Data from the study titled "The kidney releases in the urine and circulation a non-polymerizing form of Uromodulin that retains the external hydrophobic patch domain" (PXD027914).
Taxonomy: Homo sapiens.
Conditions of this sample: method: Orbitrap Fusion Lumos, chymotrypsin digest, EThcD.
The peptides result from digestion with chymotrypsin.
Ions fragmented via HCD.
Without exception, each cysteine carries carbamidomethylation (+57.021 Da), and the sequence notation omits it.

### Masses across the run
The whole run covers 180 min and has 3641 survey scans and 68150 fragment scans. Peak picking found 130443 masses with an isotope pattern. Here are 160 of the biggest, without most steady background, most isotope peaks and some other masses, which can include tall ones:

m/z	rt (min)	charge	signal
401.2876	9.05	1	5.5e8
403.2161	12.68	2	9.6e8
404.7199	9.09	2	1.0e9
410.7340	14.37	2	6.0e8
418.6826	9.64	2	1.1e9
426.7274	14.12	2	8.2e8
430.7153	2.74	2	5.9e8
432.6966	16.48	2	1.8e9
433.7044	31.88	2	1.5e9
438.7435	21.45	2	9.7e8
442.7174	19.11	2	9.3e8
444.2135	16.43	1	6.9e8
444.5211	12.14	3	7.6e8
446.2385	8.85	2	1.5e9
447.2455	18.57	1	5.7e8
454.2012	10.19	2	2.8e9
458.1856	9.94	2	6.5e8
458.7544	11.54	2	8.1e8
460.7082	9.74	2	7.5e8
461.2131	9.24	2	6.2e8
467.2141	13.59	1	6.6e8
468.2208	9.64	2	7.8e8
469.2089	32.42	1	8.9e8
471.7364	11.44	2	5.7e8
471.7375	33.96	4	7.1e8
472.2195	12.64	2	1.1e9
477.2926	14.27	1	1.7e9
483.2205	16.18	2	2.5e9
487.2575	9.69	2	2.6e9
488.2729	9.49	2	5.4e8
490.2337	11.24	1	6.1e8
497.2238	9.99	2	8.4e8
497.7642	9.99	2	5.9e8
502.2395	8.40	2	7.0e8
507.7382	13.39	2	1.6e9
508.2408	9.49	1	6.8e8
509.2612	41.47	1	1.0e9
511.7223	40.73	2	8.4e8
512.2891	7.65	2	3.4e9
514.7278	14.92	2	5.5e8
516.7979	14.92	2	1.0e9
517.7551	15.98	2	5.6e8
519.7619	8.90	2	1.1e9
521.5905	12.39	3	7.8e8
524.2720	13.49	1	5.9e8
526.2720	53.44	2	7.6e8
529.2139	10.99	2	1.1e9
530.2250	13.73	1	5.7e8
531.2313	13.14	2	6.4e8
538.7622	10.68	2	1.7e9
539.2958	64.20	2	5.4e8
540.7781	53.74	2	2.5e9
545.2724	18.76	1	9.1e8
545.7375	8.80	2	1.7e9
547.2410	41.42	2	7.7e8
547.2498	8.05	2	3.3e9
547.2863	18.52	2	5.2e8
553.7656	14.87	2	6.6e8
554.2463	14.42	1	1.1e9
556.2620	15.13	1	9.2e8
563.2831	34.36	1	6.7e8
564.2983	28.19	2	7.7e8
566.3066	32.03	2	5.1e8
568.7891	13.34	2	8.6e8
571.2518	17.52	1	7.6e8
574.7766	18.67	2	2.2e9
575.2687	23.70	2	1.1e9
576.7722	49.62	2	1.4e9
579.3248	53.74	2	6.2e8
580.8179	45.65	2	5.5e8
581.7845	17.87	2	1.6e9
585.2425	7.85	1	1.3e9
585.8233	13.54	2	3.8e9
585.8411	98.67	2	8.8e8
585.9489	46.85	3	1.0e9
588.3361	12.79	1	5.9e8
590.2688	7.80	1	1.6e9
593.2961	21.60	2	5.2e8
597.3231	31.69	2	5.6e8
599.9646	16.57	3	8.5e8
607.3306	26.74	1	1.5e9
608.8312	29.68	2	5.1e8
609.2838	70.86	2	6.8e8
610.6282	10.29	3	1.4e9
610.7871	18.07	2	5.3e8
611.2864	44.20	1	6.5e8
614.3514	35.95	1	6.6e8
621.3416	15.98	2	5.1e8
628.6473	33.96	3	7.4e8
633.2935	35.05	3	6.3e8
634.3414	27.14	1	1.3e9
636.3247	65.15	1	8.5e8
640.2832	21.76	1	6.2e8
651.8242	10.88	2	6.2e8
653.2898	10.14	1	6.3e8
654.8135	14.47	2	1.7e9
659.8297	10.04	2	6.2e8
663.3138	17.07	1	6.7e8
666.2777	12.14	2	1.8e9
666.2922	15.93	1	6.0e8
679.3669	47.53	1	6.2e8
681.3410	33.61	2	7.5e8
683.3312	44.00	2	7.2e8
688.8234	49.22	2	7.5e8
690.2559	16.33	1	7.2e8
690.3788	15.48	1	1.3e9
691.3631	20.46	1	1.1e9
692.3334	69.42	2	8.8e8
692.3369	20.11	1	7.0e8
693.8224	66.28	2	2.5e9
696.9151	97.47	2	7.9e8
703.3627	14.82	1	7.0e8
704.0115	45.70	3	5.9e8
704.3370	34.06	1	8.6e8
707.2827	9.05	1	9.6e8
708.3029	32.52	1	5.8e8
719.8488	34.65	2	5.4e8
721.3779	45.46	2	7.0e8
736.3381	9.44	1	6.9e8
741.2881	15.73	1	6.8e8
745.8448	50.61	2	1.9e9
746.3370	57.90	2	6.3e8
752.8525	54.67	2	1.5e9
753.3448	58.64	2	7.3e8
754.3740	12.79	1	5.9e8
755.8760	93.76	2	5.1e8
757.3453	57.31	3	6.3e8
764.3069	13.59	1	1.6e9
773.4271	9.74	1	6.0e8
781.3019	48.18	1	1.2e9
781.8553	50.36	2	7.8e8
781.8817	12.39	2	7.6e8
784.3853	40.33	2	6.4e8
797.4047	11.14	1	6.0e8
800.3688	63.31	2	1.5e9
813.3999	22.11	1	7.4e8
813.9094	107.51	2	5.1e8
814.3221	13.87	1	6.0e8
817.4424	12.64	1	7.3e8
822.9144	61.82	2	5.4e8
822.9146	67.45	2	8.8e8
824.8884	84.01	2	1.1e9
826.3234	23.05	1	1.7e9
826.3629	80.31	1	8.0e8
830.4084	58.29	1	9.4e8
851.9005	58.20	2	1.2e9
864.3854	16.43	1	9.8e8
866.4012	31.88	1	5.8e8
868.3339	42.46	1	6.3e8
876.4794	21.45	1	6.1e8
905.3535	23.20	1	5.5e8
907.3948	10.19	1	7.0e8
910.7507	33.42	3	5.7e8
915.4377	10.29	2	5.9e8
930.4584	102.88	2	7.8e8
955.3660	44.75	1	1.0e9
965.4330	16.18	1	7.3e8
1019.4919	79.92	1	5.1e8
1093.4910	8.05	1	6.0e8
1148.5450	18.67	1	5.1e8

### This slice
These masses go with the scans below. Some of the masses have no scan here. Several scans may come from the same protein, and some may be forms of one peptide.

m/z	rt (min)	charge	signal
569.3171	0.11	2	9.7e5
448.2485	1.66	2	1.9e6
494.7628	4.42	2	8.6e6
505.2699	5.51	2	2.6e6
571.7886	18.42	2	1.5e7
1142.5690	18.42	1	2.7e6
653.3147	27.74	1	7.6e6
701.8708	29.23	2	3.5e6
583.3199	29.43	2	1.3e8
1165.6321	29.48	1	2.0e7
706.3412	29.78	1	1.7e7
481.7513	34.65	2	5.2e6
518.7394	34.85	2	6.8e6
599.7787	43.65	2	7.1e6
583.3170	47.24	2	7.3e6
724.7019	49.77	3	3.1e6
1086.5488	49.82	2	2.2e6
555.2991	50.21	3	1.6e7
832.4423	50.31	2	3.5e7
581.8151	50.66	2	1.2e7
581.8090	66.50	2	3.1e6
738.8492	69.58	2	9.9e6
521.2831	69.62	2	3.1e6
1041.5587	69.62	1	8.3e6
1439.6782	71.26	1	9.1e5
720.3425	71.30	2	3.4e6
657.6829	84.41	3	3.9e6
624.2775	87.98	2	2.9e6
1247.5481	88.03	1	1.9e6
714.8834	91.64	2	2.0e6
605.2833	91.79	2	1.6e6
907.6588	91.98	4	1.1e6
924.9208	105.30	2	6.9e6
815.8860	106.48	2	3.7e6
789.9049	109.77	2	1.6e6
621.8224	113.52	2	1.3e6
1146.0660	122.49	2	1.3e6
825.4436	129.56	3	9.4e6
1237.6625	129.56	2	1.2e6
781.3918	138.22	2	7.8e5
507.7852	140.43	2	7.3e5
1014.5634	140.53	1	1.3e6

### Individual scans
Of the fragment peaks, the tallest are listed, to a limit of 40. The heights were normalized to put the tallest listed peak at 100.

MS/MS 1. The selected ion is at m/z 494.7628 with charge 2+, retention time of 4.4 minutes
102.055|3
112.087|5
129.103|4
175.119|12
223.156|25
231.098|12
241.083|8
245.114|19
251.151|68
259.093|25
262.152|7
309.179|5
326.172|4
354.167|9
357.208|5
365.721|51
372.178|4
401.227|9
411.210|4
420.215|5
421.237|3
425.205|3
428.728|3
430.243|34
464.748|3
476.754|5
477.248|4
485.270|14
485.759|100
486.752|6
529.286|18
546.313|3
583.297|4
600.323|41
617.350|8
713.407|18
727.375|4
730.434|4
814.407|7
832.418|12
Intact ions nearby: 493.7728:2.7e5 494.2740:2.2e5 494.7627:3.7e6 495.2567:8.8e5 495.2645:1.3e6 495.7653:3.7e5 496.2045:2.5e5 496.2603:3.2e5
Interpreted peaks: precursor-H2O(2+) at 485.759, y6(2+) at 365.721, y5-NH3 at 600.323, y7(2+) at 430.243, b2 at 259.093, y4-NH3 at 529.286, y6-NH3 at 713.407, a2 at 231.098, y1 at 175.119, b3-H2O at 354.167, y3-NH3 at 401.227, b2-H2O at 241.083, y5 at 617.350, y2 at 262.152, b7 at 814.407, imm. R-NH3 at 112.087, y5(2+) at 309.179, y6-NH3(2+) at 357.208, b3 at 372.178, y6 at 730.434, b6 at 727.375, b4-H2O at 425.205, a1 at 102.055, y7-H2O(2+) at 421.237, y4 at 546.313
Possible peptides:
1. EEIAQRSR (confidence 0.99)

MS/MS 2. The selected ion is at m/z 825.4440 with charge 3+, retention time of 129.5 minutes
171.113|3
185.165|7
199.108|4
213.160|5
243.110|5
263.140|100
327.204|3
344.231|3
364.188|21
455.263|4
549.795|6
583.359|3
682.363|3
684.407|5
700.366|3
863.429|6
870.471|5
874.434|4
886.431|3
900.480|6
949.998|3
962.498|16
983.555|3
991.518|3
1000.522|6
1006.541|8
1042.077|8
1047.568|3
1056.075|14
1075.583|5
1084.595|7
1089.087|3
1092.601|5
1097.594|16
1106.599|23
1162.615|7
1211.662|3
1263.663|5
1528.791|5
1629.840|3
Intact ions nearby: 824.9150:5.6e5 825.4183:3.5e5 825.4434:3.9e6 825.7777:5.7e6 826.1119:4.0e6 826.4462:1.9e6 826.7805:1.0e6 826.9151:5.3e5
Interpreted peaks: y2 at 263.140, b20(2+) at 1106.599, y3 at 364.188, y8 at 962.498, b20-H2O(2+) at 1097.594, b19(2+) at 1056.075, b18(2+) at 1006.541, a2 at 185.165, y10 at 1162.615, y7 at 863.429, b10(2+) at 549.795, b2 at 213.160, y9 at 1075.583, internal NQ at 243.110, y11 at 1263.663, b8 at 870.471, b6 at 684.407, internal TP at 199.108, b4 at 455.263, b3 at 327.204, b19-NH3(2+) at 1047.568, b5 at 583.359, b11 at 1211.662, b9 at 983.555, internal TP-CO at 171.113
Possible peptides:
1. VINQKTGEIN[Deamidated]ITSIVDREVTPF (confidence 0.95)

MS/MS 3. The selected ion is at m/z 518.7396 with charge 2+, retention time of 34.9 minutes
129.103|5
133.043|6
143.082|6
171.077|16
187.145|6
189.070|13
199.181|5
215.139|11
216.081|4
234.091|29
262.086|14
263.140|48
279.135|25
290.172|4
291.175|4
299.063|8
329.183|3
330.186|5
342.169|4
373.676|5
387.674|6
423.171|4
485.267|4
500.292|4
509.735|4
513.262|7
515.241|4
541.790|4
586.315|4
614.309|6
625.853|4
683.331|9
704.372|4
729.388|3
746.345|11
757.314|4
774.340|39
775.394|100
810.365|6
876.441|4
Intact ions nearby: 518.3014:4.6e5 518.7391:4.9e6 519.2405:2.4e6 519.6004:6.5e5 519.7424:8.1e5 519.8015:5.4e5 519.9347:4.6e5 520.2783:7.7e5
Interpreted peaks: y6 at 775.394, y2 at 263.140, b6 at 774.340, a2 at 234.091, b2 at 262.086, a6 at 746.345, internal PRVC at 513.262, b5 at 614.309, b6(2+) at 387.674, a1 at 133.043, b4 at 515.241, a5 at 586.315, b6-NH3 at 757.314, y3 at 423.171, y7 at 876.441, precursor-H2O(2+) at 509.735
Possible peptides:
1. CTPRVCPF (confidence 0.99)

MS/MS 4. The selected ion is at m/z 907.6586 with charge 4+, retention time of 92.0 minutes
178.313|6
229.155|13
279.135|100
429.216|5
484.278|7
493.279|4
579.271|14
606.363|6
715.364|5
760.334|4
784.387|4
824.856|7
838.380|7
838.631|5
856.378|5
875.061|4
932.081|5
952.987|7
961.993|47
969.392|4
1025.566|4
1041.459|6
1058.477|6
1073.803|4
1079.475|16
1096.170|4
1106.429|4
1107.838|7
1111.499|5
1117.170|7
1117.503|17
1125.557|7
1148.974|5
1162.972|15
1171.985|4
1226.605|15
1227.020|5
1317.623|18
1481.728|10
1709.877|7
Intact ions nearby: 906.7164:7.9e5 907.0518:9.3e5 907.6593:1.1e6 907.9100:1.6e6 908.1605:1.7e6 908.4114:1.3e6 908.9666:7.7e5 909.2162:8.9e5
Interpreted peaks: y2 at 279.135, b31(3+)+i at 1117.503, b30(3+) at 1079.475, b22(2+) at 1162.972, b12(2+) at 579.271, b31(3+) at 1117.170, b17(2+) at 824.856, b29(3+) at 1041.459, b23(2+) at 1227.020, b8(2+) at 429.216, b26(3+) at 932.081, b21(2+) at 1106.429, b19(2+) at 969.392, b16(2+) at 760.334
Possible peptides:
1. AVRGSDRDGGADGM[Oxidation]SAECECNIKILDVNDNIPY (confidence 0.90)

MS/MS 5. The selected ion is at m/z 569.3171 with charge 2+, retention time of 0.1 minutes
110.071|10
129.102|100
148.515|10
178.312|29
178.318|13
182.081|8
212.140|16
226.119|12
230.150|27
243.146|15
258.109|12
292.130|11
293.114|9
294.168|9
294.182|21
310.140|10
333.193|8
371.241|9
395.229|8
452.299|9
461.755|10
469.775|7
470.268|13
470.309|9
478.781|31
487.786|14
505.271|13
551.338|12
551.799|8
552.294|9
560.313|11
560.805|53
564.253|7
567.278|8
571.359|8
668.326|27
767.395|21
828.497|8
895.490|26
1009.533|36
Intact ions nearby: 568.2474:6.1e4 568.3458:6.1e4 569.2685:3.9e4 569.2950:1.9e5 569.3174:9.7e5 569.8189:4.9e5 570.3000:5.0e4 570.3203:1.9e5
Interpreted peaks: precursor-NH3(2+) at 560.805, y8 at 1009.533, b8(2+) at 478.781, y5 at 668.326, internal TK at 230.150, y7 at 895.490, y6 at 767.395, internal TK-H2O at 212.140, b2 at 243.146, y8(2+) at 505.271, b8-NH3(2+) at 470.268, internal EQ at 258.109, b2-NH3 at 226.119, y2-H2O at 292.130, precursor-H2O(2+) at 560.313, y2 at 310.140, b4 at 470.309, b4-H2O at 452.299, y2-NH3 at 293.114, b3 at 371.241, b5 at 571.359, y4 at 567.278, y1 at 182.081, b7 at 828.497, b8-H2O(2+) at 469.775
Possible peptides:
1. KNKVTKEQY (confidence 0.99)

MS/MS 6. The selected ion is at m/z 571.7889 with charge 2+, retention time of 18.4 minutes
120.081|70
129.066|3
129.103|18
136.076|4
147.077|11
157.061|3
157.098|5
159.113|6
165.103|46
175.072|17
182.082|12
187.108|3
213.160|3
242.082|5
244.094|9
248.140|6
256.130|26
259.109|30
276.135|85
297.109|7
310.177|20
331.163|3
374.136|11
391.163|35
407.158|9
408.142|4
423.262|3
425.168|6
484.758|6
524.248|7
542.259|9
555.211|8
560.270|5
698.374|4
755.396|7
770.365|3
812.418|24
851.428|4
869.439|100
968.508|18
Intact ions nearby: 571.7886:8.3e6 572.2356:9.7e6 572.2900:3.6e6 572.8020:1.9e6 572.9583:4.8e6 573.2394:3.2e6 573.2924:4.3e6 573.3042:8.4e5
Interpreted peaks: y9 at 869.439, b3-H2O at 256.130, y8 at 812.418, y2 at 310.177, y10 at 968.508, b2 at 175.072, y1 at 182.082, a2 at 147.077, y7 at 755.396, y10(2+) at 484.758, y9-H2O at 851.428, imm. Y at 136.076, y6 at 698.374, y3 at 423.262, b4 at 331.163, b2-H2O at 157.061
Possible peptides:
1. SSVGGGSSTIKY (confidence 0.99)

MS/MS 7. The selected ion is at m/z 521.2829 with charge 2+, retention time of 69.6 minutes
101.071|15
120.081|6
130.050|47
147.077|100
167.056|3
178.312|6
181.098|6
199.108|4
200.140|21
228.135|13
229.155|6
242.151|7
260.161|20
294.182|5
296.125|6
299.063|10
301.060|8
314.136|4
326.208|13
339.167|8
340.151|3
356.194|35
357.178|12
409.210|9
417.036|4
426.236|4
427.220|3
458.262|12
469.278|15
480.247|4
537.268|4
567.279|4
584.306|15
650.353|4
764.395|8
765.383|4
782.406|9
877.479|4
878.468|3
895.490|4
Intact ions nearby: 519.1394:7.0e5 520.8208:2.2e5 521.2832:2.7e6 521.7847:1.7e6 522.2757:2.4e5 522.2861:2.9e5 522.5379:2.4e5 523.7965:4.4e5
Interpreted peaks: y1 at 147.077, y1-NH3 at 130.050, b3 at 356.194, a2 at 200.140, y2 at 260.161, b4 at 469.278, b5 at 584.306, imm. Q at 101.071, b2 at 228.135, internal QID at 357.178, y4 at 458.262, b7 at 782.406, b3-NH3 at 339.167, b7-H2O at 764.395, y2-H2O at 242.151, internal DPT-H2O at 296.125, internal PT-H2O at 181.098, b7-NH3 at 765.383, internal DPT at 314.136, b8 at 895.490, b8-H2O at 877.479, b5-NH3 at 567.279, internal PT at 199.108, internal IDPT at 427.220, b8-NH3 at 878.468
Possible peptides:
1. NLQIDPTIQ (confidence 0.99)

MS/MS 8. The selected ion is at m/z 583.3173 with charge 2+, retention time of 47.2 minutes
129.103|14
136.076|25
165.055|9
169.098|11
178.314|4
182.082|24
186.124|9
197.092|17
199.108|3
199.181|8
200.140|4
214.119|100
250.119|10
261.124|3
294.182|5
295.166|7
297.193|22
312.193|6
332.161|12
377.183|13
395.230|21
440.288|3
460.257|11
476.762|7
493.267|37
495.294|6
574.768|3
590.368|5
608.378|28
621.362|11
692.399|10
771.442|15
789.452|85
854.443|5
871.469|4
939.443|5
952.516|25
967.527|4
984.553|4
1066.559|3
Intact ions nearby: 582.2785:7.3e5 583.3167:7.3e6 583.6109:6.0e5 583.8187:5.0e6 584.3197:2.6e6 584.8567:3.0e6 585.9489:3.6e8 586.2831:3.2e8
Interpreted peaks: b2 at 214.119, y7 at 789.452, y4 at 493.267, internal PAKPTL at 608.378, imm. Y at 136.076, y8 at 952.516, y1 at 182.082, internal PAK at 297.193, y7(2+) at 395.230, b2-NH3 at 197.092, y7-H2O at 771.442, b3 at 377.183, internal YPA at 332.161, internal PA at 169.098, y5 at 621.362, internal YPAK at 460.257, y6 at 692.399, a2 at 186.124, y2 at 295.166, y8(2+) at 476.762, internal PAKPT at 495.294, internal PTL at 312.193, internal PTL-H2O at 294.182, b8-NH3 at 854.443, b9 at 984.553, internal AK at 200.140, b8 at 871.469, b9-NH3 at 967.527, internal YP at 261.124, internal KPTL at 440.288, internal PT at 199.108, y9 at 1066.559
Possible peptides:
1. VNYPAKPTLY (confidence 0.99)

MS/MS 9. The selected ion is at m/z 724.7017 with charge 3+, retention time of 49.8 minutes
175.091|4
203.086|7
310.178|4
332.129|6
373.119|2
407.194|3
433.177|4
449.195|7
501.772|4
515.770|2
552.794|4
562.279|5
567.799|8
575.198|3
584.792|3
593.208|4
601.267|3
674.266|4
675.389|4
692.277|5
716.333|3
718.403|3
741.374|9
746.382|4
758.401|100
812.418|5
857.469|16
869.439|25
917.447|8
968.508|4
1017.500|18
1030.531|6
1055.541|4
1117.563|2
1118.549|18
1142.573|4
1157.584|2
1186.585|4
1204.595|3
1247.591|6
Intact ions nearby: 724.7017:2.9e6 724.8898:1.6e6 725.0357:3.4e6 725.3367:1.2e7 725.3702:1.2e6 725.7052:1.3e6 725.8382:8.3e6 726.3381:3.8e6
Relative to scan 6, the neutral mass is about 1029.52 Da heavier. Shared peaks include that scan's y2, y8, y9 and y10. Moved by the same mass: that scan's b2 to 1204.595 (b14 here).
Interpreted peaks: y9 at 869.439, b11 at 917.447, b12 at 1030.531, y8 at 812.418, b14-H2O at 1186.585, y2 at 310.178, b8 at 746.382, y12 at 1142.573, y10 at 968.508, y11 at 1055.541, b14 at 1204.595, b13 at 1117.563, b12(2+) at 515.770
Possible peptides:
1. SSSSGRAIGGGLSSVGGGSSTIKY (confidence 0.90)

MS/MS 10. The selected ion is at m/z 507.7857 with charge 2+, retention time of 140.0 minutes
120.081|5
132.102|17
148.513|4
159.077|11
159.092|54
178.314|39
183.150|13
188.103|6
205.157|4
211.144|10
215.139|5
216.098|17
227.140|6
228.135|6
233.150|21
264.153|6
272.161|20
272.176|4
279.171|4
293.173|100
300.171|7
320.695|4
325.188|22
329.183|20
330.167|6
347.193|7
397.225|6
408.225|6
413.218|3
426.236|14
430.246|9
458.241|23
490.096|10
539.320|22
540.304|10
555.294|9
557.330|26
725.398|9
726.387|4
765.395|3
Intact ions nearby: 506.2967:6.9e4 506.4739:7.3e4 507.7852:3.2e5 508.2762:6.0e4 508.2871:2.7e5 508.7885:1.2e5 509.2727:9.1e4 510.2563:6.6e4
Interpreted peaks: imm. W at 159.092, y5 at 557.330, b4 at 458.241, y5-H2O at 539.320, internal PIN at 325.188, y2 at 233.150, y3-H2O at 329.183, b3 at 272.161, internal NT at 216.098, y1 at 132.102, internal PINT at 426.236, internal PI-CO at 183.150, b2 at 159.077, internal PI at 211.144, y5-NH3 at 540.304, b5 at 555.294, y6-H2O at 725.398, a4 at 430.246, y3 at 347.193, internal LW at 300.171, internal LWP at 397.225, internal NT-CO at 188.103, y3-NH3 at 330.167, internal IN at 228.135, y2-H2O at 215.139, internal LW-CO at 272.176, y6-NH3 at 726.387, b7-NH3 at 765.395
Possible peptides:
1. TGLWPINTL (confidence 0.99)

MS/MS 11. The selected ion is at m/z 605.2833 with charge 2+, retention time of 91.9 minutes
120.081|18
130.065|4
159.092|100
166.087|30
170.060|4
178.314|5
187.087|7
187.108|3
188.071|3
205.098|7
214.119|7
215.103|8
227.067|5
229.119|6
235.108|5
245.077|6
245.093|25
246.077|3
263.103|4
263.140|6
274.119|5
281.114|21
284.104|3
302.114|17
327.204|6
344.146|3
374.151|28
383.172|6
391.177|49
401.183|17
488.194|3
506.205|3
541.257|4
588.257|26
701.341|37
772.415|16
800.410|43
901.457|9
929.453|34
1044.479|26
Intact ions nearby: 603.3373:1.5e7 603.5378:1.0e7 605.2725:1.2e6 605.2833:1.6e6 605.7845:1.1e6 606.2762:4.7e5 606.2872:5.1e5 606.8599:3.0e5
Interpreted peaks: b7 at 800.410, b6 at 701.341, b8 at 929.453, y1 at 166.087, b5 at 588.257, b9 at 1044.479, y2 at 281.114, imm. F at 120.081, a7 at 772.415, a8 at 901.457, y2-H2O at 263.103, internal VED at 344.146
Possible peptides:
1. RGMQDLVEDF (confidence 0.95)

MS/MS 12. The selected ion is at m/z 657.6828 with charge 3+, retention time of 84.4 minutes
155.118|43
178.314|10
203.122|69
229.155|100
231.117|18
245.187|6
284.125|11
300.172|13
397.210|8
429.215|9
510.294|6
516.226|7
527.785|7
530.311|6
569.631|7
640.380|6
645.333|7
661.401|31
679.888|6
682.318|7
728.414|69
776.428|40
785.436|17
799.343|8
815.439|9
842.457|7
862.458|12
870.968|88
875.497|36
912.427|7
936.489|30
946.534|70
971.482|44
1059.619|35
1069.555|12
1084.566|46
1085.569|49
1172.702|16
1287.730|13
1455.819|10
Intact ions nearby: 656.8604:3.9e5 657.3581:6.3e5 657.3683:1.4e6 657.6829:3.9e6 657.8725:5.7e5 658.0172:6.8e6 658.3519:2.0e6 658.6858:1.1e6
Interpreted peaks: y17(2+) at 870.968, y9 at 946.534, y14(2+) at 728.414, a2 at 203.122, y7 at 776.428, y8 at 875.497, y10 at 1059.619, y6 at 661.401, y18(2+) at 936.489, b2 at 231.117, y15(2+) at 785.436, y11 at 1172.702, y12 at 1287.730, y17-NH3(2+) at 862.458, internal PAD at 284.125, y14 at 1455.819, internal PADL at 397.210, b8 at 799.343, b9 at 912.427, y16(2+) at 842.457, b5 at 516.226, internal PADLL at 510.294, y10(2+) at 530.311, y13(2+) at 679.888
Possible peptides:
1. VMGNNPADLLAVDSRTGKL (confidence 0.99)

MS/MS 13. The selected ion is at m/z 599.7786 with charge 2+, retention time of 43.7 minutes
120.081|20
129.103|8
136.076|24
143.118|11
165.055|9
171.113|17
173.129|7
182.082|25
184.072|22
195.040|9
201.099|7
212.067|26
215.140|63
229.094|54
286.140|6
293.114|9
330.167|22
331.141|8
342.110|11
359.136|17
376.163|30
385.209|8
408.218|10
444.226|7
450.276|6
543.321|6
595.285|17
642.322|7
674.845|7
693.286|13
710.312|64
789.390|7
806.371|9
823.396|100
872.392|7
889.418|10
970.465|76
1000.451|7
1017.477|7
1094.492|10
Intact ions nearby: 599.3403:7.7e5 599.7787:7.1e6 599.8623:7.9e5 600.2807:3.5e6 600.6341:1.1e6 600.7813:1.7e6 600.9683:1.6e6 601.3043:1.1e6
Interpreted peaks: y6 at 823.396, y7 at 970.465, y5 at 710.312, b2 at 229.094, b3 at 376.163, b2-NH3 at 212.067, y1 at 182.082, imm. Y at 136.076, imm. F at 120.081, y4 at 595.285, b3-NH3 at 359.136, y5-NH3 at 693.286, b7 at 889.418, y6-NH3 at 806.371, y2-NH3 at 293.114, b8 at 1017.477, a2 at 201.099, b7-NH3 at 872.392, b8-NH3 at 1000.451
Possible peptides:
1. NNFLDREQY (confidence 0.99)

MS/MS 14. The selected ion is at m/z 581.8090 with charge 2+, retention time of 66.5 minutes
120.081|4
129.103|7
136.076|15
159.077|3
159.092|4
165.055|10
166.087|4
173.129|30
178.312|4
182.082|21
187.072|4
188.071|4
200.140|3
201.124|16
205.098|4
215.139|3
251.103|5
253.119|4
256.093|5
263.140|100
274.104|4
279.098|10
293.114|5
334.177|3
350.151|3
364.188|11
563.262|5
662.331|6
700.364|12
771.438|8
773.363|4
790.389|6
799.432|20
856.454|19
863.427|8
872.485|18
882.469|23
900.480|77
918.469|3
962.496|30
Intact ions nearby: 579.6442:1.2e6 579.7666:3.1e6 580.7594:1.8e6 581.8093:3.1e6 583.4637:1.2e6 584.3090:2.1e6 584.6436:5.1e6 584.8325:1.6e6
Against scan 2, the neutral mass is about 1311.71 Da lighter. Shared peaks include scan 2's y2, y3, y7 and y8.
Interpreted peaks: y2 at 263.140, b8 at 900.480, a2 at 173.129, y8 at 962.496, b8-H2O at 882.469, b7 at 799.432, a8 at 872.485, b2 at 201.124, b6 at 700.364, y3 at 364.188, a7 at 771.438, y7 at 863.427, imm. F at 120.081, y1 at 166.087
Possible peptides:
1. SIVDREVTPF (confidence 0.99)

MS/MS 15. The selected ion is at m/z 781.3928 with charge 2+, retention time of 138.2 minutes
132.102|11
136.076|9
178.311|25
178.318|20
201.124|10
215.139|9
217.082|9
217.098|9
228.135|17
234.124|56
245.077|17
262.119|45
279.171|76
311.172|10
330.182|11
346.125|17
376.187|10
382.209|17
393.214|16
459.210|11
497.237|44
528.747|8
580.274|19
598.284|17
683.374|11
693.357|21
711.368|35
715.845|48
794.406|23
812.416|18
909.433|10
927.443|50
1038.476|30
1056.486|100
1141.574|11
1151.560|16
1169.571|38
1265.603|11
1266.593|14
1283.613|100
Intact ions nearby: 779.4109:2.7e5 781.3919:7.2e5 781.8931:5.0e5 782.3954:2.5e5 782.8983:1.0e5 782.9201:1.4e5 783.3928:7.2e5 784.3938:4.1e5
Interpreted peaks: b12 at 1283.613, b10 at 1056.486, y2 at 279.171, internal NF-CO at 234.124, b9 at 927.443, b13(2+) at 715.845, internal NF at 262.119, b5 at 497.237, b11 at 1169.571, b7 at 711.368, b10-H2O at 1038.476, b8-H2O at 794.406, b7-H2O at 693.357, b6-H2O at 580.274, b8 at 812.416, b4 at 382.209, internal TDE at 346.125, internal IN at 228.135, internal DE at 245.077, b6 at 598.284, b11-H2O at 1151.560, y3 at 393.214, b12-NH3 at 1266.593, a11 at 1141.574, b12-H2O at 1265.603, a7 at 683.374, y1 at 132.102, internal LTDE at 459.210, y3-NH3 at 376.187, b9-H2O at 909.433, b3 at 311.172, internal DT at 217.082, internal TL at 215.139, b10(2+) at 528.747
Possible peptides:
1. [Gln->pyro-Glu]-QAKADTLTDEINFL (confidence 0.99)

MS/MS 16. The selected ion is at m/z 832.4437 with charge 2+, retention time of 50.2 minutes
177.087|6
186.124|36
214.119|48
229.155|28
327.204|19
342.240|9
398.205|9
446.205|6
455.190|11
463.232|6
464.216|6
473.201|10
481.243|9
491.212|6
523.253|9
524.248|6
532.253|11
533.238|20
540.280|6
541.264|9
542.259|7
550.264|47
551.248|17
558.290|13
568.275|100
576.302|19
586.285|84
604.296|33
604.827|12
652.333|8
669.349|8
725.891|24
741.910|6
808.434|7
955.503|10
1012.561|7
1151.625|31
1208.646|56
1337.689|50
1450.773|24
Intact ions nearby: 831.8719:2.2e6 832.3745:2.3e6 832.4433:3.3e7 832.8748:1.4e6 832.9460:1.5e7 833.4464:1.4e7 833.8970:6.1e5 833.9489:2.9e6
Interpreted peaks: y11 at 1208.646, y12 at 1337.689, b2 at 214.119, a2 at 186.124, y10 at 1151.625, y13(2+) at 725.891, y13 at 1450.773, b3 at 327.204, y11(2+) at 604.827, y8 at 955.503, y12(2+) at 669.349, y6 at 652.333, b9 at 1012.561, y7 at 808.434, b14(2+) at 741.910
Possible peptides:
1. NVIEGPVFRPGSKTY (confidence 0.99)

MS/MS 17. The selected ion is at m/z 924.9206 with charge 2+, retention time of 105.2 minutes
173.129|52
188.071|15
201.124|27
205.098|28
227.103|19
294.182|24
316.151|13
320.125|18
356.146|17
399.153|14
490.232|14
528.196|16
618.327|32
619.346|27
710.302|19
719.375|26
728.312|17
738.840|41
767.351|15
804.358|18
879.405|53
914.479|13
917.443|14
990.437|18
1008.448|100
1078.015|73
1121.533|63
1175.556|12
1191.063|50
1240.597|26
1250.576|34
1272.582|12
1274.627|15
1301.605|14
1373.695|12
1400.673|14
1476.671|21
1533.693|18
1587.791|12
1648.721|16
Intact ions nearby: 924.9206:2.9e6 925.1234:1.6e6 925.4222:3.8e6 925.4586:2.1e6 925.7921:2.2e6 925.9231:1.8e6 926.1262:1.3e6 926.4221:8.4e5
Interpreted peaks: y8 at 1008.448, y9 at 1121.533, y7 at 879.405, a2 at 173.129, y12(2+) at 738.840, y10 at 1250.576, y5 at 618.327, y1 at 205.098, b2 at 201.124, y6 at 719.375, y12 at 1476.671, internal PE at 227.103, b7-H2O at 710.302, y13 at 1533.693, y2 at 320.125, y8-H2O at 990.437, b7 at 728.312, internal PEE at 356.146, y14 at 1648.721, y13(2+) at 767.351, internal DGPE at 399.153, y4 at 490.232, b3 at 316.151
Possible peptides:
1. SLDGPEEIECTKLGN[Deamidated]W (confidence 0.99)

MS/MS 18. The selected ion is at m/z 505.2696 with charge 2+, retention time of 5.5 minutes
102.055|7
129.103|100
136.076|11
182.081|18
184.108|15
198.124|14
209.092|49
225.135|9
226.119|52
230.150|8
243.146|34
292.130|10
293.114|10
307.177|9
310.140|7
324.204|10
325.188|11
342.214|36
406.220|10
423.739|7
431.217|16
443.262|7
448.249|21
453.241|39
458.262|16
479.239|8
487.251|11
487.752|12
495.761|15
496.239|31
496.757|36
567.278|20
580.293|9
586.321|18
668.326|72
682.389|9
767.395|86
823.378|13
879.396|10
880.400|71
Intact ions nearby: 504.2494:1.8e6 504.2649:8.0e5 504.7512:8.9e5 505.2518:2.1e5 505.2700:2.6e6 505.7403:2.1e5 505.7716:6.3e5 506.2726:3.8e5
Relative to scan 5, the neutral mass is about 128.09 Da lighter. Shared peaks include scan 5's y1, y2, y4, y5 and y6. Shifted by that mass: that scan's b3 to 243.146 (b2 here), b4 to 342.214 (b3 here), b5 to 443.262 (b4 here).
Interpreted peaks: y6 at 767.395, y5 at 668.326, b2-NH3 at 226.119, b3 at 342.214, precursor-NH3(2+) at 496.757, b2 at 243.146, y7(2+) at 448.249, y4 at 567.278, y1 at 182.081, internal VTKE at 458.262, b3-NH3 at 325.188, internal TKEQ at 487.251, imm. Y at 136.076, y2-NH3 at 293.114, y2-H2O at 292.130, b7-NH3(2+) at 406.220, b3-H2O at 324.204, b2-H2O at 225.135, b6-H2O at 682.389, internal TK at 230.150, b4 at 443.262, y2 at 310.140, imm. E at 102.055
Possible peptides:
1. NKVTKEQY (confidence 0.99)

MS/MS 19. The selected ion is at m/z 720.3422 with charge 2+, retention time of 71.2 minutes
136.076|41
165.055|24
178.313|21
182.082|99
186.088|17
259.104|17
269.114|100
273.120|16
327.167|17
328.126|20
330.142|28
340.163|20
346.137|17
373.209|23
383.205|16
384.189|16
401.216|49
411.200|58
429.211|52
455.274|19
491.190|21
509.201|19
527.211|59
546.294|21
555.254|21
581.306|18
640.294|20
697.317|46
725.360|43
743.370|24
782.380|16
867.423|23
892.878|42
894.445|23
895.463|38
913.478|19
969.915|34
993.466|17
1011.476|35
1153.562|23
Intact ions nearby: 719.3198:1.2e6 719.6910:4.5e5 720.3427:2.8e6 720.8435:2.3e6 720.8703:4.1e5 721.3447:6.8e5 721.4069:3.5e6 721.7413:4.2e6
Interpreted peaks: y2 at 269.114, y1 at 182.082, y6 at 527.211, b6-H2O at 411.200, b6 at 429.211, a6 at 401.216, y8 at 697.317, b10-H2O at 725.360, imm. Y at 136.076, b12-H2O at 895.463, y12 at 1011.476, b5 at 330.142, b10 at 743.370, y10 at 867.423, b16-H2O at 1153.562, b8-H2O at 555.254, y7 at 640.294, b12 at 913.478, y6-H2O at 509.201, y12-H2O at 993.466, b3 at 186.088, internal GGGS at 259.104, b11-H2O at 782.380, b4 at 273.120
Possible peptides:
1. GGASGVGSGLGLGGGSSY (confidence 0.99)

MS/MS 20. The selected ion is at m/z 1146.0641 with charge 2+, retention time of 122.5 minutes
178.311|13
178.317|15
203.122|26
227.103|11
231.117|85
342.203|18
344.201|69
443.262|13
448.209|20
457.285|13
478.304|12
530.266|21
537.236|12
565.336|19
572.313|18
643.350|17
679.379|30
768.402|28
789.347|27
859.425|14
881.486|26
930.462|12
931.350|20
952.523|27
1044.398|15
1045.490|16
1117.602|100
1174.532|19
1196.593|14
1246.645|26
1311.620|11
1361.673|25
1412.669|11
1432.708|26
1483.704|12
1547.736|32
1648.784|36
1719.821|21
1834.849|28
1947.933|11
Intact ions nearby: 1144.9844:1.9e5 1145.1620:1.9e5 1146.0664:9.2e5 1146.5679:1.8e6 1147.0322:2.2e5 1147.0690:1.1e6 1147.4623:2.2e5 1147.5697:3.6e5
Interpreted peaks: y10 at 1117.602, b2 at 231.117, b3 at 344.201, y15 at 1648.784, y14 at 1547.736, y6 at 679.379, y17 at 1834.849, y11 at 1246.645, a2 at 203.122, y13 at 1432.708, y12 at 1361.673, y16 at 1719.821, y5 at 565.336, b11 at 1174.532, internal ILN[Deamidated] at 342.203, b5 at 572.313, b6 at 643.350, b10 at 1045.490, b8 at 859.425, internal LNSK at 443.262, b4 at 457.285, y4 at 478.304, b9 at 930.462, internal EP at 227.103, y18 at 1947.933
Possible peptides:
1. VMILN[Deamidated]ATDADEPNNLNSKIAF (confidence 0.99)

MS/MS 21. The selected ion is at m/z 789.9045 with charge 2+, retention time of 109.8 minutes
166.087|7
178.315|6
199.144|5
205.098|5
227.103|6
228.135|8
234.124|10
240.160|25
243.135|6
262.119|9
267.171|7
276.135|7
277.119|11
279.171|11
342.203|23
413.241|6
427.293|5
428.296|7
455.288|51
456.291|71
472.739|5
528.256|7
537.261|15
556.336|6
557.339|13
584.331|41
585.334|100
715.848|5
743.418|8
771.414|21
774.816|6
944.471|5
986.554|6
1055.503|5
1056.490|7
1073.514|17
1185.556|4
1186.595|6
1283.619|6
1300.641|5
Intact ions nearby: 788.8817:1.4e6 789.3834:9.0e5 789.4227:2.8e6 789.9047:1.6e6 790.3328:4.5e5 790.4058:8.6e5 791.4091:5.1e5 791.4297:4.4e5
Compared with scan 15, this peptide measures about 17.02 Da heavier. Recurring here: scan 15's y2. Moved by the same mass, divided by the ion's charge: scan 15's b9 to 944.471, b10 to 1073.514, b10(2+) to 537.261, b11 to 1186.595, b12 to 1300.641.
Interpreted peaks: b10 at 1073.514, b10(2+) at 537.261, y2 at 279.171, b10-NH3 at 1056.490, b10-H2O(2+) at 528.256, b11 at 1186.595, b12-NH3 at 1283.619, b13-NH3(2+) at 715.848, b10-H2O at 1055.503, b12 at 1300.641, b9(2+) at 472.739, b9 at 944.471
Possible peptides:
1. QAKADTLTDEINFL (confidence 0.90)

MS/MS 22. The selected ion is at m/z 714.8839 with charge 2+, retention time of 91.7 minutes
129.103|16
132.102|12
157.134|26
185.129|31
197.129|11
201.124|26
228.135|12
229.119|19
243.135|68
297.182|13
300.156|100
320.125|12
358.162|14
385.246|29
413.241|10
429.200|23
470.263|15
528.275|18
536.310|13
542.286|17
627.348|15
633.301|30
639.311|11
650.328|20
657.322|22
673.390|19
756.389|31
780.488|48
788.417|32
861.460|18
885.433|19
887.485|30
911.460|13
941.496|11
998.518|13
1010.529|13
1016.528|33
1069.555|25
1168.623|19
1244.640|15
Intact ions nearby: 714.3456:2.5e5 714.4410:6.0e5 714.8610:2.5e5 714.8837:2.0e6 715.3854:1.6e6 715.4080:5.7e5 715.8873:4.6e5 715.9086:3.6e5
Interpreted peaks: b3 at 300.156, y2-H2O at 243.135, y9 at 1016.528, y7 at 788.417, b2 at 185.129, y8 at 887.485, a4 at 385.246, internal DI-CO at 201.124, a2 at 157.134, b10 at 1069.555, internal ADIE at 429.200, y6 at 673.390, internal DI at 229.119, b11 at 1168.623, b5 at 542.286, y11 at 1244.640, y4-H2O at 470.263, internal DIE at 358.162, y9-H2O at 998.518, internal QV at 228.135, y1 at 132.102, b9 at 941.496, b4 at 413.241
Possible peptides:
1. IADIEVDGKQVEL (confidence 0.99)

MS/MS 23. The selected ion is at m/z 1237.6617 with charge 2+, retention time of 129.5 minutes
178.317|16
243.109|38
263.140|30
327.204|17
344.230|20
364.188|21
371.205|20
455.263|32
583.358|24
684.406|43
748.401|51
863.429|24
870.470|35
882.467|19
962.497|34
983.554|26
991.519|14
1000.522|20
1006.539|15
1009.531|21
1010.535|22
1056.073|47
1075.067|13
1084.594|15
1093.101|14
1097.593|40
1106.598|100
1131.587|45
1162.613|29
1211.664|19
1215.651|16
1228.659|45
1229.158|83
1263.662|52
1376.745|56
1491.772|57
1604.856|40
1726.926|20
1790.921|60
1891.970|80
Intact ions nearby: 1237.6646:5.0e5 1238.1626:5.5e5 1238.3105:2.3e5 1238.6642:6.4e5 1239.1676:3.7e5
Same neutral mass as scan 2, in a different charge state and at about the same time. The peaks in common include that scan's b19(2+), b20(2+), y2, y3, y7, y8, y10 and y11.
Interpreted peaks: b20(2+) at 1106.598, precursor-NH3(2+) at 1229.158, y17 at 1891.970, y16 at 1790.921, y13 at 1491.772, y12 at 1376.745, y11 at 1263.662, y6 at 748.401, b19(2+) at 1056.073, precursor-H2O(2+) at 1228.659, y20(2+) at 1131.587, b6 at 684.406, b20-H2O(2+) at 1097.593, y14 at 1604.856, internal NQ at 243.109, b8 at 870.470, y8 at 962.497, b4 at 455.263, y2 at 263.140, y10 at 1162.613, b9 at 983.554, b5 at 583.358, y7 at 863.429, y18(2+) at 1010.535, y3 at 364.188, b16 at 1726.926, internal NQK at 371.205, b11 at 1211.664, b3 at 327.204, b18(2+) at 1006.539
Possible peptides:
1. VINQKTGEIN[Deamidated]ITSIVDREVTPF (confidence 0.95)

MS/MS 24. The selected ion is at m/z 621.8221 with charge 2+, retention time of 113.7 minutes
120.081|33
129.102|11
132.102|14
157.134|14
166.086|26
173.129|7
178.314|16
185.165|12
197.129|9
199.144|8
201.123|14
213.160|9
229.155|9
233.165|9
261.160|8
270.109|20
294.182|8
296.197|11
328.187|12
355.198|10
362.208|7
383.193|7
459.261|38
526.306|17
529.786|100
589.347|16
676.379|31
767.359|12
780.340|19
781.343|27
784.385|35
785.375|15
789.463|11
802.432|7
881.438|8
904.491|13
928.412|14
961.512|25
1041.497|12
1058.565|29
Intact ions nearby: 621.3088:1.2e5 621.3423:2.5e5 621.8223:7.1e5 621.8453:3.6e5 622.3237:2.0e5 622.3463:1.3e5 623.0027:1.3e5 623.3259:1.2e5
Interpreted peaks: y4 at 459.261, b7 at 784.385, imm. F at 120.081, y1 at 166.086, a2 at 185.165, b7-NH3 at 767.359, b3 at 328.187, b2 at 213.160, b8 at 881.438, internal PPV at 294.182, y3 at 362.208
Possible peptides:
1. VLDINDNPPVF (confidence 0.99)

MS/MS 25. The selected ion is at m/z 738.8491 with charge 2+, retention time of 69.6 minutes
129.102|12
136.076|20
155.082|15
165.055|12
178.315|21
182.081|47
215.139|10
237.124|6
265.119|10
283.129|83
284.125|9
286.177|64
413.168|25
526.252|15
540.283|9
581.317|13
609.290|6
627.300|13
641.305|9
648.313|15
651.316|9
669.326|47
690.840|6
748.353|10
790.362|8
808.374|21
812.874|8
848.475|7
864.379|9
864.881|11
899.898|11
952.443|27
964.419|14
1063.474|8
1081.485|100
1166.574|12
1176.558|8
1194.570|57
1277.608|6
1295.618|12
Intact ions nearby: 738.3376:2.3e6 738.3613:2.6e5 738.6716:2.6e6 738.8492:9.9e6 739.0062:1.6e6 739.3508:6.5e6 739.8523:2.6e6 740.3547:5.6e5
Interpreted peaks: b9 at 1081.485, y2 at 283.129, b10 at 1194.570, b5 at 669.326, y1 at 182.081, b8 at 952.443, internal EPGE at 413.168, y7 at 808.374, imm. Y at 136.076, internal PGEEI at 526.252, internal PG at 155.082, b11(2+) at 648.313, internal PGEEIT at 627.300, b11 at 1295.618, a10 at 1166.574, y2-H2O at 265.119, internal IT at 215.139, b4 at 540.283, internal EPG at 284.125, b5-H2O at 651.316, b10-H2O at 1176.558, y7-H2O at 790.362, b9-H2O at 1063.474, b11-H2O at 1277.608
Possible peptides:
1. KTFYEPGEEITY (confidence 0.99)

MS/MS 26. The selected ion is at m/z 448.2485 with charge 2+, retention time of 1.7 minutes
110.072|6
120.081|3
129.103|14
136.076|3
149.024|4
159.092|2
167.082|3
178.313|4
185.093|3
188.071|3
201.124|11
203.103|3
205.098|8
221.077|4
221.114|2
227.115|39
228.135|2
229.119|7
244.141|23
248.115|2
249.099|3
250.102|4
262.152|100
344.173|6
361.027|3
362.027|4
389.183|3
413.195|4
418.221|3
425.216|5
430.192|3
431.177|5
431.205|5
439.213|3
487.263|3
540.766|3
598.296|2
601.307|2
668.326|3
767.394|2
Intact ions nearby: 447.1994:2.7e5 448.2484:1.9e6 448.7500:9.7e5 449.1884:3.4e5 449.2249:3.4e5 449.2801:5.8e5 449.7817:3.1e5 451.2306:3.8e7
Interpreted peaks: none
Possible peptides: none found

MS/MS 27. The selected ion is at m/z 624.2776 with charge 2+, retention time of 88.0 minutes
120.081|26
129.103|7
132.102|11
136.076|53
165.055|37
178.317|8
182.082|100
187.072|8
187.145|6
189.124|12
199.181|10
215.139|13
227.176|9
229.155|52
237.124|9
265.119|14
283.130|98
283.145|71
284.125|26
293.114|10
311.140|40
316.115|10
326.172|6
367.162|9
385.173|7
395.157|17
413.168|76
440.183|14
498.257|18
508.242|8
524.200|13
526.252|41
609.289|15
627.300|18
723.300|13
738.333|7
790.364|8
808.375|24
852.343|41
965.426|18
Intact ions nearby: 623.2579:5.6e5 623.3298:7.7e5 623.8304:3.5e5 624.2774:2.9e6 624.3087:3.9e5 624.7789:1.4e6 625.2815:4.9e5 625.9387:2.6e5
Compared with scan 25, this peptide measures about 229.14 Da lighter. The peaks in common include that scan's y1, y2 and y7. Shifted by that mass: that scan's b4 to 311.140 (b2 here), b5 to 440.183 (b3 here), b8 to 723.300 (b6 here), b9 to 852.343 (b7 here), b10 to 965.426 (b8 here).
Interpreted peaks: y1 at 182.082, y2 at 283.130, internal EPGE at 413.168, a2 at 283.145, imm. Y at 136.076, internal PGEEI at 526.252, b7 at 852.343, b2 at 311.140, internal EPG at 284.125, imm. F at 120.081, y7 at 808.375, b8 at 965.426, internal PGEEIT at 627.300, b3 at 440.183, y2-H2O at 265.119, internal IT at 215.139, b6 at 723.300, internal YE at 293.114, internal GEE at 316.115, y7-H2O at 790.364, internal GE at 187.072, internal IT-CO at 187.145
Possible peptides:
1. FYEPGEEITY (confidence 0.99)

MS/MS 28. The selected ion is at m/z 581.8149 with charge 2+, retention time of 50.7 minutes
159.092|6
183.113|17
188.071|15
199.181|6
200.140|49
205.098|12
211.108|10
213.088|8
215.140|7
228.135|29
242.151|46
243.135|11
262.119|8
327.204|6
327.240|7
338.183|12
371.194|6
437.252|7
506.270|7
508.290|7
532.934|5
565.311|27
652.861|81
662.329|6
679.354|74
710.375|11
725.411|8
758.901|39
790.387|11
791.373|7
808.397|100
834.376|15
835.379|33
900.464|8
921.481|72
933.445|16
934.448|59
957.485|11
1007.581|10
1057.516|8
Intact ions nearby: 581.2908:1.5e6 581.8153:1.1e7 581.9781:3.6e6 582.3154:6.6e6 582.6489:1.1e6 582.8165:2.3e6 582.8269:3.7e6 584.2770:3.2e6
Interpreted peaks: y7 at 808.397, y6 at 679.354, y8 at 921.481, b3 at 242.151, internal GAV at 228.135, y5 at 565.311, y2 at 338.183, internal LE at 243.135, y7-H2O at 790.387, y3 at 437.252, y7-NH3 at 791.373, internal LE-CO at 215.140, y4 at 508.290, y6-NH3 at 662.329
Possible peptides:
1. AGILENGAVRY (confidence 0.99)

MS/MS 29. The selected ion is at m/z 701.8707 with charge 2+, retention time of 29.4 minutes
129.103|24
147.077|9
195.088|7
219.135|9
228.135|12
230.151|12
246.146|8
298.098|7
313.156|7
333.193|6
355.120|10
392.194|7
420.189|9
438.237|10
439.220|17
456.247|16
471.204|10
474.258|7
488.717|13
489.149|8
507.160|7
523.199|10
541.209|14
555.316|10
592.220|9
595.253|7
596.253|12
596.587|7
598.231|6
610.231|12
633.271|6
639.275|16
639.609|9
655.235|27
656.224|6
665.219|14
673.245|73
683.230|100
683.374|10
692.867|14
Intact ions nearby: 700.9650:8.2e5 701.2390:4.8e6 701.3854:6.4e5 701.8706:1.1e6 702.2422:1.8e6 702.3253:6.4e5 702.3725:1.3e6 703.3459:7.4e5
Interpreted peaks: precursor-H2O(2+) at 692.867, y2 at 333.193
Possible peptides:
1. EQQNKVLETKW (confidence 0.45)

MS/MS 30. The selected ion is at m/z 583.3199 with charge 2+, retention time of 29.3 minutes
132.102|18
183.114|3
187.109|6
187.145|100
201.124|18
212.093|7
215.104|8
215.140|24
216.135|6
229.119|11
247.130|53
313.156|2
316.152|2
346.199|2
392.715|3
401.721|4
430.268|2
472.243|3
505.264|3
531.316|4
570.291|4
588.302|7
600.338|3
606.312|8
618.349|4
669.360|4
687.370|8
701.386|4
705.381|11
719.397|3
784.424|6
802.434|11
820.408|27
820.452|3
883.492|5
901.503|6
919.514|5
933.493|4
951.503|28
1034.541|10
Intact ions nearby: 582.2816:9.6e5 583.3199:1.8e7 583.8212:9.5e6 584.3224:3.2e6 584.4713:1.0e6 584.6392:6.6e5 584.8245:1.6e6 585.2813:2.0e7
Interpreted peaks: a2 at 187.145, y2 at 247.130, y9 at 951.503, b2 at 215.140, internal IS at 201.124, y1 at 132.102, y2-H2O at 229.119, b8-H2O at 802.434, b10 at 1034.541, internal VD at 215.104, b9-H2O at 901.503, internal SK at 216.135, internal VD-CO at 187.109, b9 at 919.514, b6 at 618.349, b5 at 531.316, b8-H2O(2+) at 401.721, y9-H2O at 933.493, b7-H2O at 701.386, b7 at 719.397, b8 at 820.452, b6-H2O at 600.338, internal IS-H2O at 183.114, y3 at 346.199, internal TVD at 316.152, b4 at 430.268
Possible peptides:
1. TISKTSTTVDL (confidence 0.99)

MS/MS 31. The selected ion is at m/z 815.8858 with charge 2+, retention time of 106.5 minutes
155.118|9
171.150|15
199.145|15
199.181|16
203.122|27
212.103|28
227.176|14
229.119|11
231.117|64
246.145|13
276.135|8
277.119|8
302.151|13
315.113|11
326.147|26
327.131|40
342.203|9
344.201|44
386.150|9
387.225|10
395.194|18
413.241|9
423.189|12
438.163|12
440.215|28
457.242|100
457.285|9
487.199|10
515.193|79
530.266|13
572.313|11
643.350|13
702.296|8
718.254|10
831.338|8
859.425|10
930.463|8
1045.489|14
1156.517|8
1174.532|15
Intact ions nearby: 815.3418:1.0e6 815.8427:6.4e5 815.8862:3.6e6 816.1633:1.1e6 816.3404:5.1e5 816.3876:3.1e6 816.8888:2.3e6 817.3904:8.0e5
Against scan 20, this peptide measures about 660.36 Da lighter. Recurring here: that scan's b3, b4, b5, b6, b8, b9, b10 and b11. Shifted by that mass: that scan's y10 to 457.242 (y4 here).
Interpreted peaks: y4 at 457.242, b2 at 231.117, b3 at 344.201, internal PN at 212.103, y4-NH3 at 440.215, a2 at 203.122, internal PNN at 326.147, internal IL-CO at 199.181, b11 at 1174.532, internal IL at 227.176, b10 at 1045.489, b6 at 643.350, y2 at 246.145, y2-NH3 at 229.119, b5 at 572.313, b8 at 859.425, b4 at 457.285, internal ILN[Deamidated]A at 413.241, internal ILN[Deamidated] at 342.203, b9 at 930.463, b11-H2O at 1156.517
Possible peptides:
1. VMILN[Deamidated]ATDADEPNNL (confidence 0.99)

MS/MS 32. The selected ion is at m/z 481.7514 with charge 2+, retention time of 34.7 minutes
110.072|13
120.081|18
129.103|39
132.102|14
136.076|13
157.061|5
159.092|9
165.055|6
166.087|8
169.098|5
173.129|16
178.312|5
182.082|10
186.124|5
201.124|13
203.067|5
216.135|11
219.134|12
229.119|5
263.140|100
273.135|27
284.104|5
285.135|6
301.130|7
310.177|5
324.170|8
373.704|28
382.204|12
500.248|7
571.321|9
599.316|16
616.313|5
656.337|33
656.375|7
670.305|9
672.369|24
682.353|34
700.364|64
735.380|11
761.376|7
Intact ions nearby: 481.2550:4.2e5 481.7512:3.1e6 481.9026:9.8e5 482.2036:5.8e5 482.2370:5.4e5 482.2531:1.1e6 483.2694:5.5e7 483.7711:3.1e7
Relative to scan 14, the neutral mass is about 200.12 Da lighter. Shared peaks include that scan's y1 and y2. Shifted by that mass: scan 14's b6 to 500.248 (b4 here), b7 to 599.316 (b5 here), b8 to 700.364 (b6 here).
Interpreted peaks: y2 at 263.140, b6 at 700.364, b6-H2O at 682.353, a6 at 672.369, imm. F at 120.081, b5 at 599.316, a5 at 571.321, y1 at 166.087, b4 at 500.248
Possible peptides:
1. VDREVTPF (confidence 0.99)

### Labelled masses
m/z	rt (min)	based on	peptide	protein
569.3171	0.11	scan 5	KNKVTKEQY	DSG1, a contaminant
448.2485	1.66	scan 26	no label	-
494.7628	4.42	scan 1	EEIAQRSR	KRT6A (or a close relative), a contaminant
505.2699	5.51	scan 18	NKVTKEQY	DSG1, a contaminant
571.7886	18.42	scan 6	SSVGGGSSTIKY	KRT6A (or a close relative), a contaminant
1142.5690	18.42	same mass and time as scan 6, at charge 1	SSVGGGSSTIKY	KRT6A (or a close relative), a contaminant
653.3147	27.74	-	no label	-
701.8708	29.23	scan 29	EQQNKVLETKW (only a guess)	KRT6A (or a close relative), a contaminant, if the peptide is right
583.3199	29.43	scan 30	TISKTSTTVDL	-
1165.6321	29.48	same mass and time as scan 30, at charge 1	TISKTSTTVDL	-
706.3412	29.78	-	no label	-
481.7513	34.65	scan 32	VDREVTPF	DSG1, a contaminant
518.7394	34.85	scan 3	CTPRVCPF	APOH
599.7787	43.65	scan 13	NNFLDREQY	DSG1, a contaminant
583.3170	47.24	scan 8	VNYPAKPTLY	APOH
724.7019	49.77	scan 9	SSSSGRAIGGGLSSVGGGSSTIKY	KRT6A (or a close relative), a contaminant
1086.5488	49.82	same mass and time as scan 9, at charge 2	SSSSGRAIGGGLSSVGGGSSTIKY	KRT6A (or a close relative), a contaminant
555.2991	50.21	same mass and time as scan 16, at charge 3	NVIEGPVFRPGSKTY	DSG1, a contaminant
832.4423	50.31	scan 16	NVIEGPVFRPGSKTY	DSG1, a contaminant
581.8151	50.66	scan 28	AGILENGAVRY	APOH
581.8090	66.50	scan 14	SIVDREVTPF	DSG1, a contaminant
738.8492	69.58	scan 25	KTFYEPGEEITY	APOH
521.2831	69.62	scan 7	NLQIDPTIQ	KRT6A (or a close relative), a contaminant
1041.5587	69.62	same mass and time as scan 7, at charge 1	NLQIDPTIQ	KRT6A (or a close relative), a contaminant
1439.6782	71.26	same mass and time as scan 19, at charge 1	GGASGVGSGLGLGGGSSY	KRT6A (or a close relative), a contaminant
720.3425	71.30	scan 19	GGASGVGSGLGLGGGSSY	KRT6A (or a close relative), a contaminant
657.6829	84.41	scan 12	VMGNNPADLLAVDSRTGKL	DSG1, a contaminant
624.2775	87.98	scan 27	FYEPGEEITY	APOH
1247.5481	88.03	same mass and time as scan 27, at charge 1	FYEPGEEITY	APOH
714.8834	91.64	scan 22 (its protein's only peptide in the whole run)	IADIEVDGKQVEL	RHOC (rests on one peptide)
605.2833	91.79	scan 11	RGMQDLVEDF	KRT6A (or a close relative), a contaminant
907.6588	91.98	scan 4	AVRGSDRDGGADGM[Oxidation]SAECECNIKILDVNDNIPY	DSG1, a contaminant
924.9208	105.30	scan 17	SLDGPEEIECTKLGN[Deamidated]W	APOH
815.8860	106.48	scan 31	VMILN[Deamidated]ATDADEPNNL	DSG1, a contaminant
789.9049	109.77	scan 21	QAKADTLTDEINFL	KRT6A (or a close relative), a contaminant
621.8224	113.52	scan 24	VLDINDNPPVF	DSG1 (or a close relative), a contaminant
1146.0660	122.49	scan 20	VMILN[Deamidated]ATDADEPNNLNSKIAF	DSG1, a contaminant
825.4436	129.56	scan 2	VINQKTGEIN[Deamidated]ITSIVDREVTPF	DSG1, a contaminant
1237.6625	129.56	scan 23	VINQKTGEIN[Deamidated]ITSIVDREVTPF	DSG1, a contaminant
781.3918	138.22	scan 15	[Gln->pyro-Glu]-QAKADTLTDEINFL	KRT6A (or a close relative), a contaminant
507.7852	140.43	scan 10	TGLWPINTL	APOH
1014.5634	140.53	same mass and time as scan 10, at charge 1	TGLWPINTL	APOH

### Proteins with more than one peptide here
- Scans 1, 6, 7, 9, 11, 15, 19 and 21: 7 peptides of Keratin, type II cytoskeletal 6A (KRT6A, P02538), a common contaminant. These scans cover residues 149-157, 240-249, 285-298, 342-349, 498-515 and 528-551 of its 564 residues. 5 of the peptides could also come from a close relative. Scan 29 may belong here too.
- Scans 2, 4, 5, 12, 13, 14, 16, 18, 20, 23, 24, 31 and 32: 12 peptides of Desmoglein-1 (DSG1, Q02413), a common contaminant. These scans cover residues 101-122, 147-157, 176-196, 222-230, 236-268, 378-392, 424-442 and 445-453 of its 1049 residues. 1 of the peptides could also come from a close relative.
- Scans 3, 8, 10, 17, 25, 27 and 28: 7 peptides of Beta-2-glycoprotein 1 (APOH, P02749). These scans cover residues 38-49, 69-77, 79-97, 216-225 and 239-254 of its 345 residues.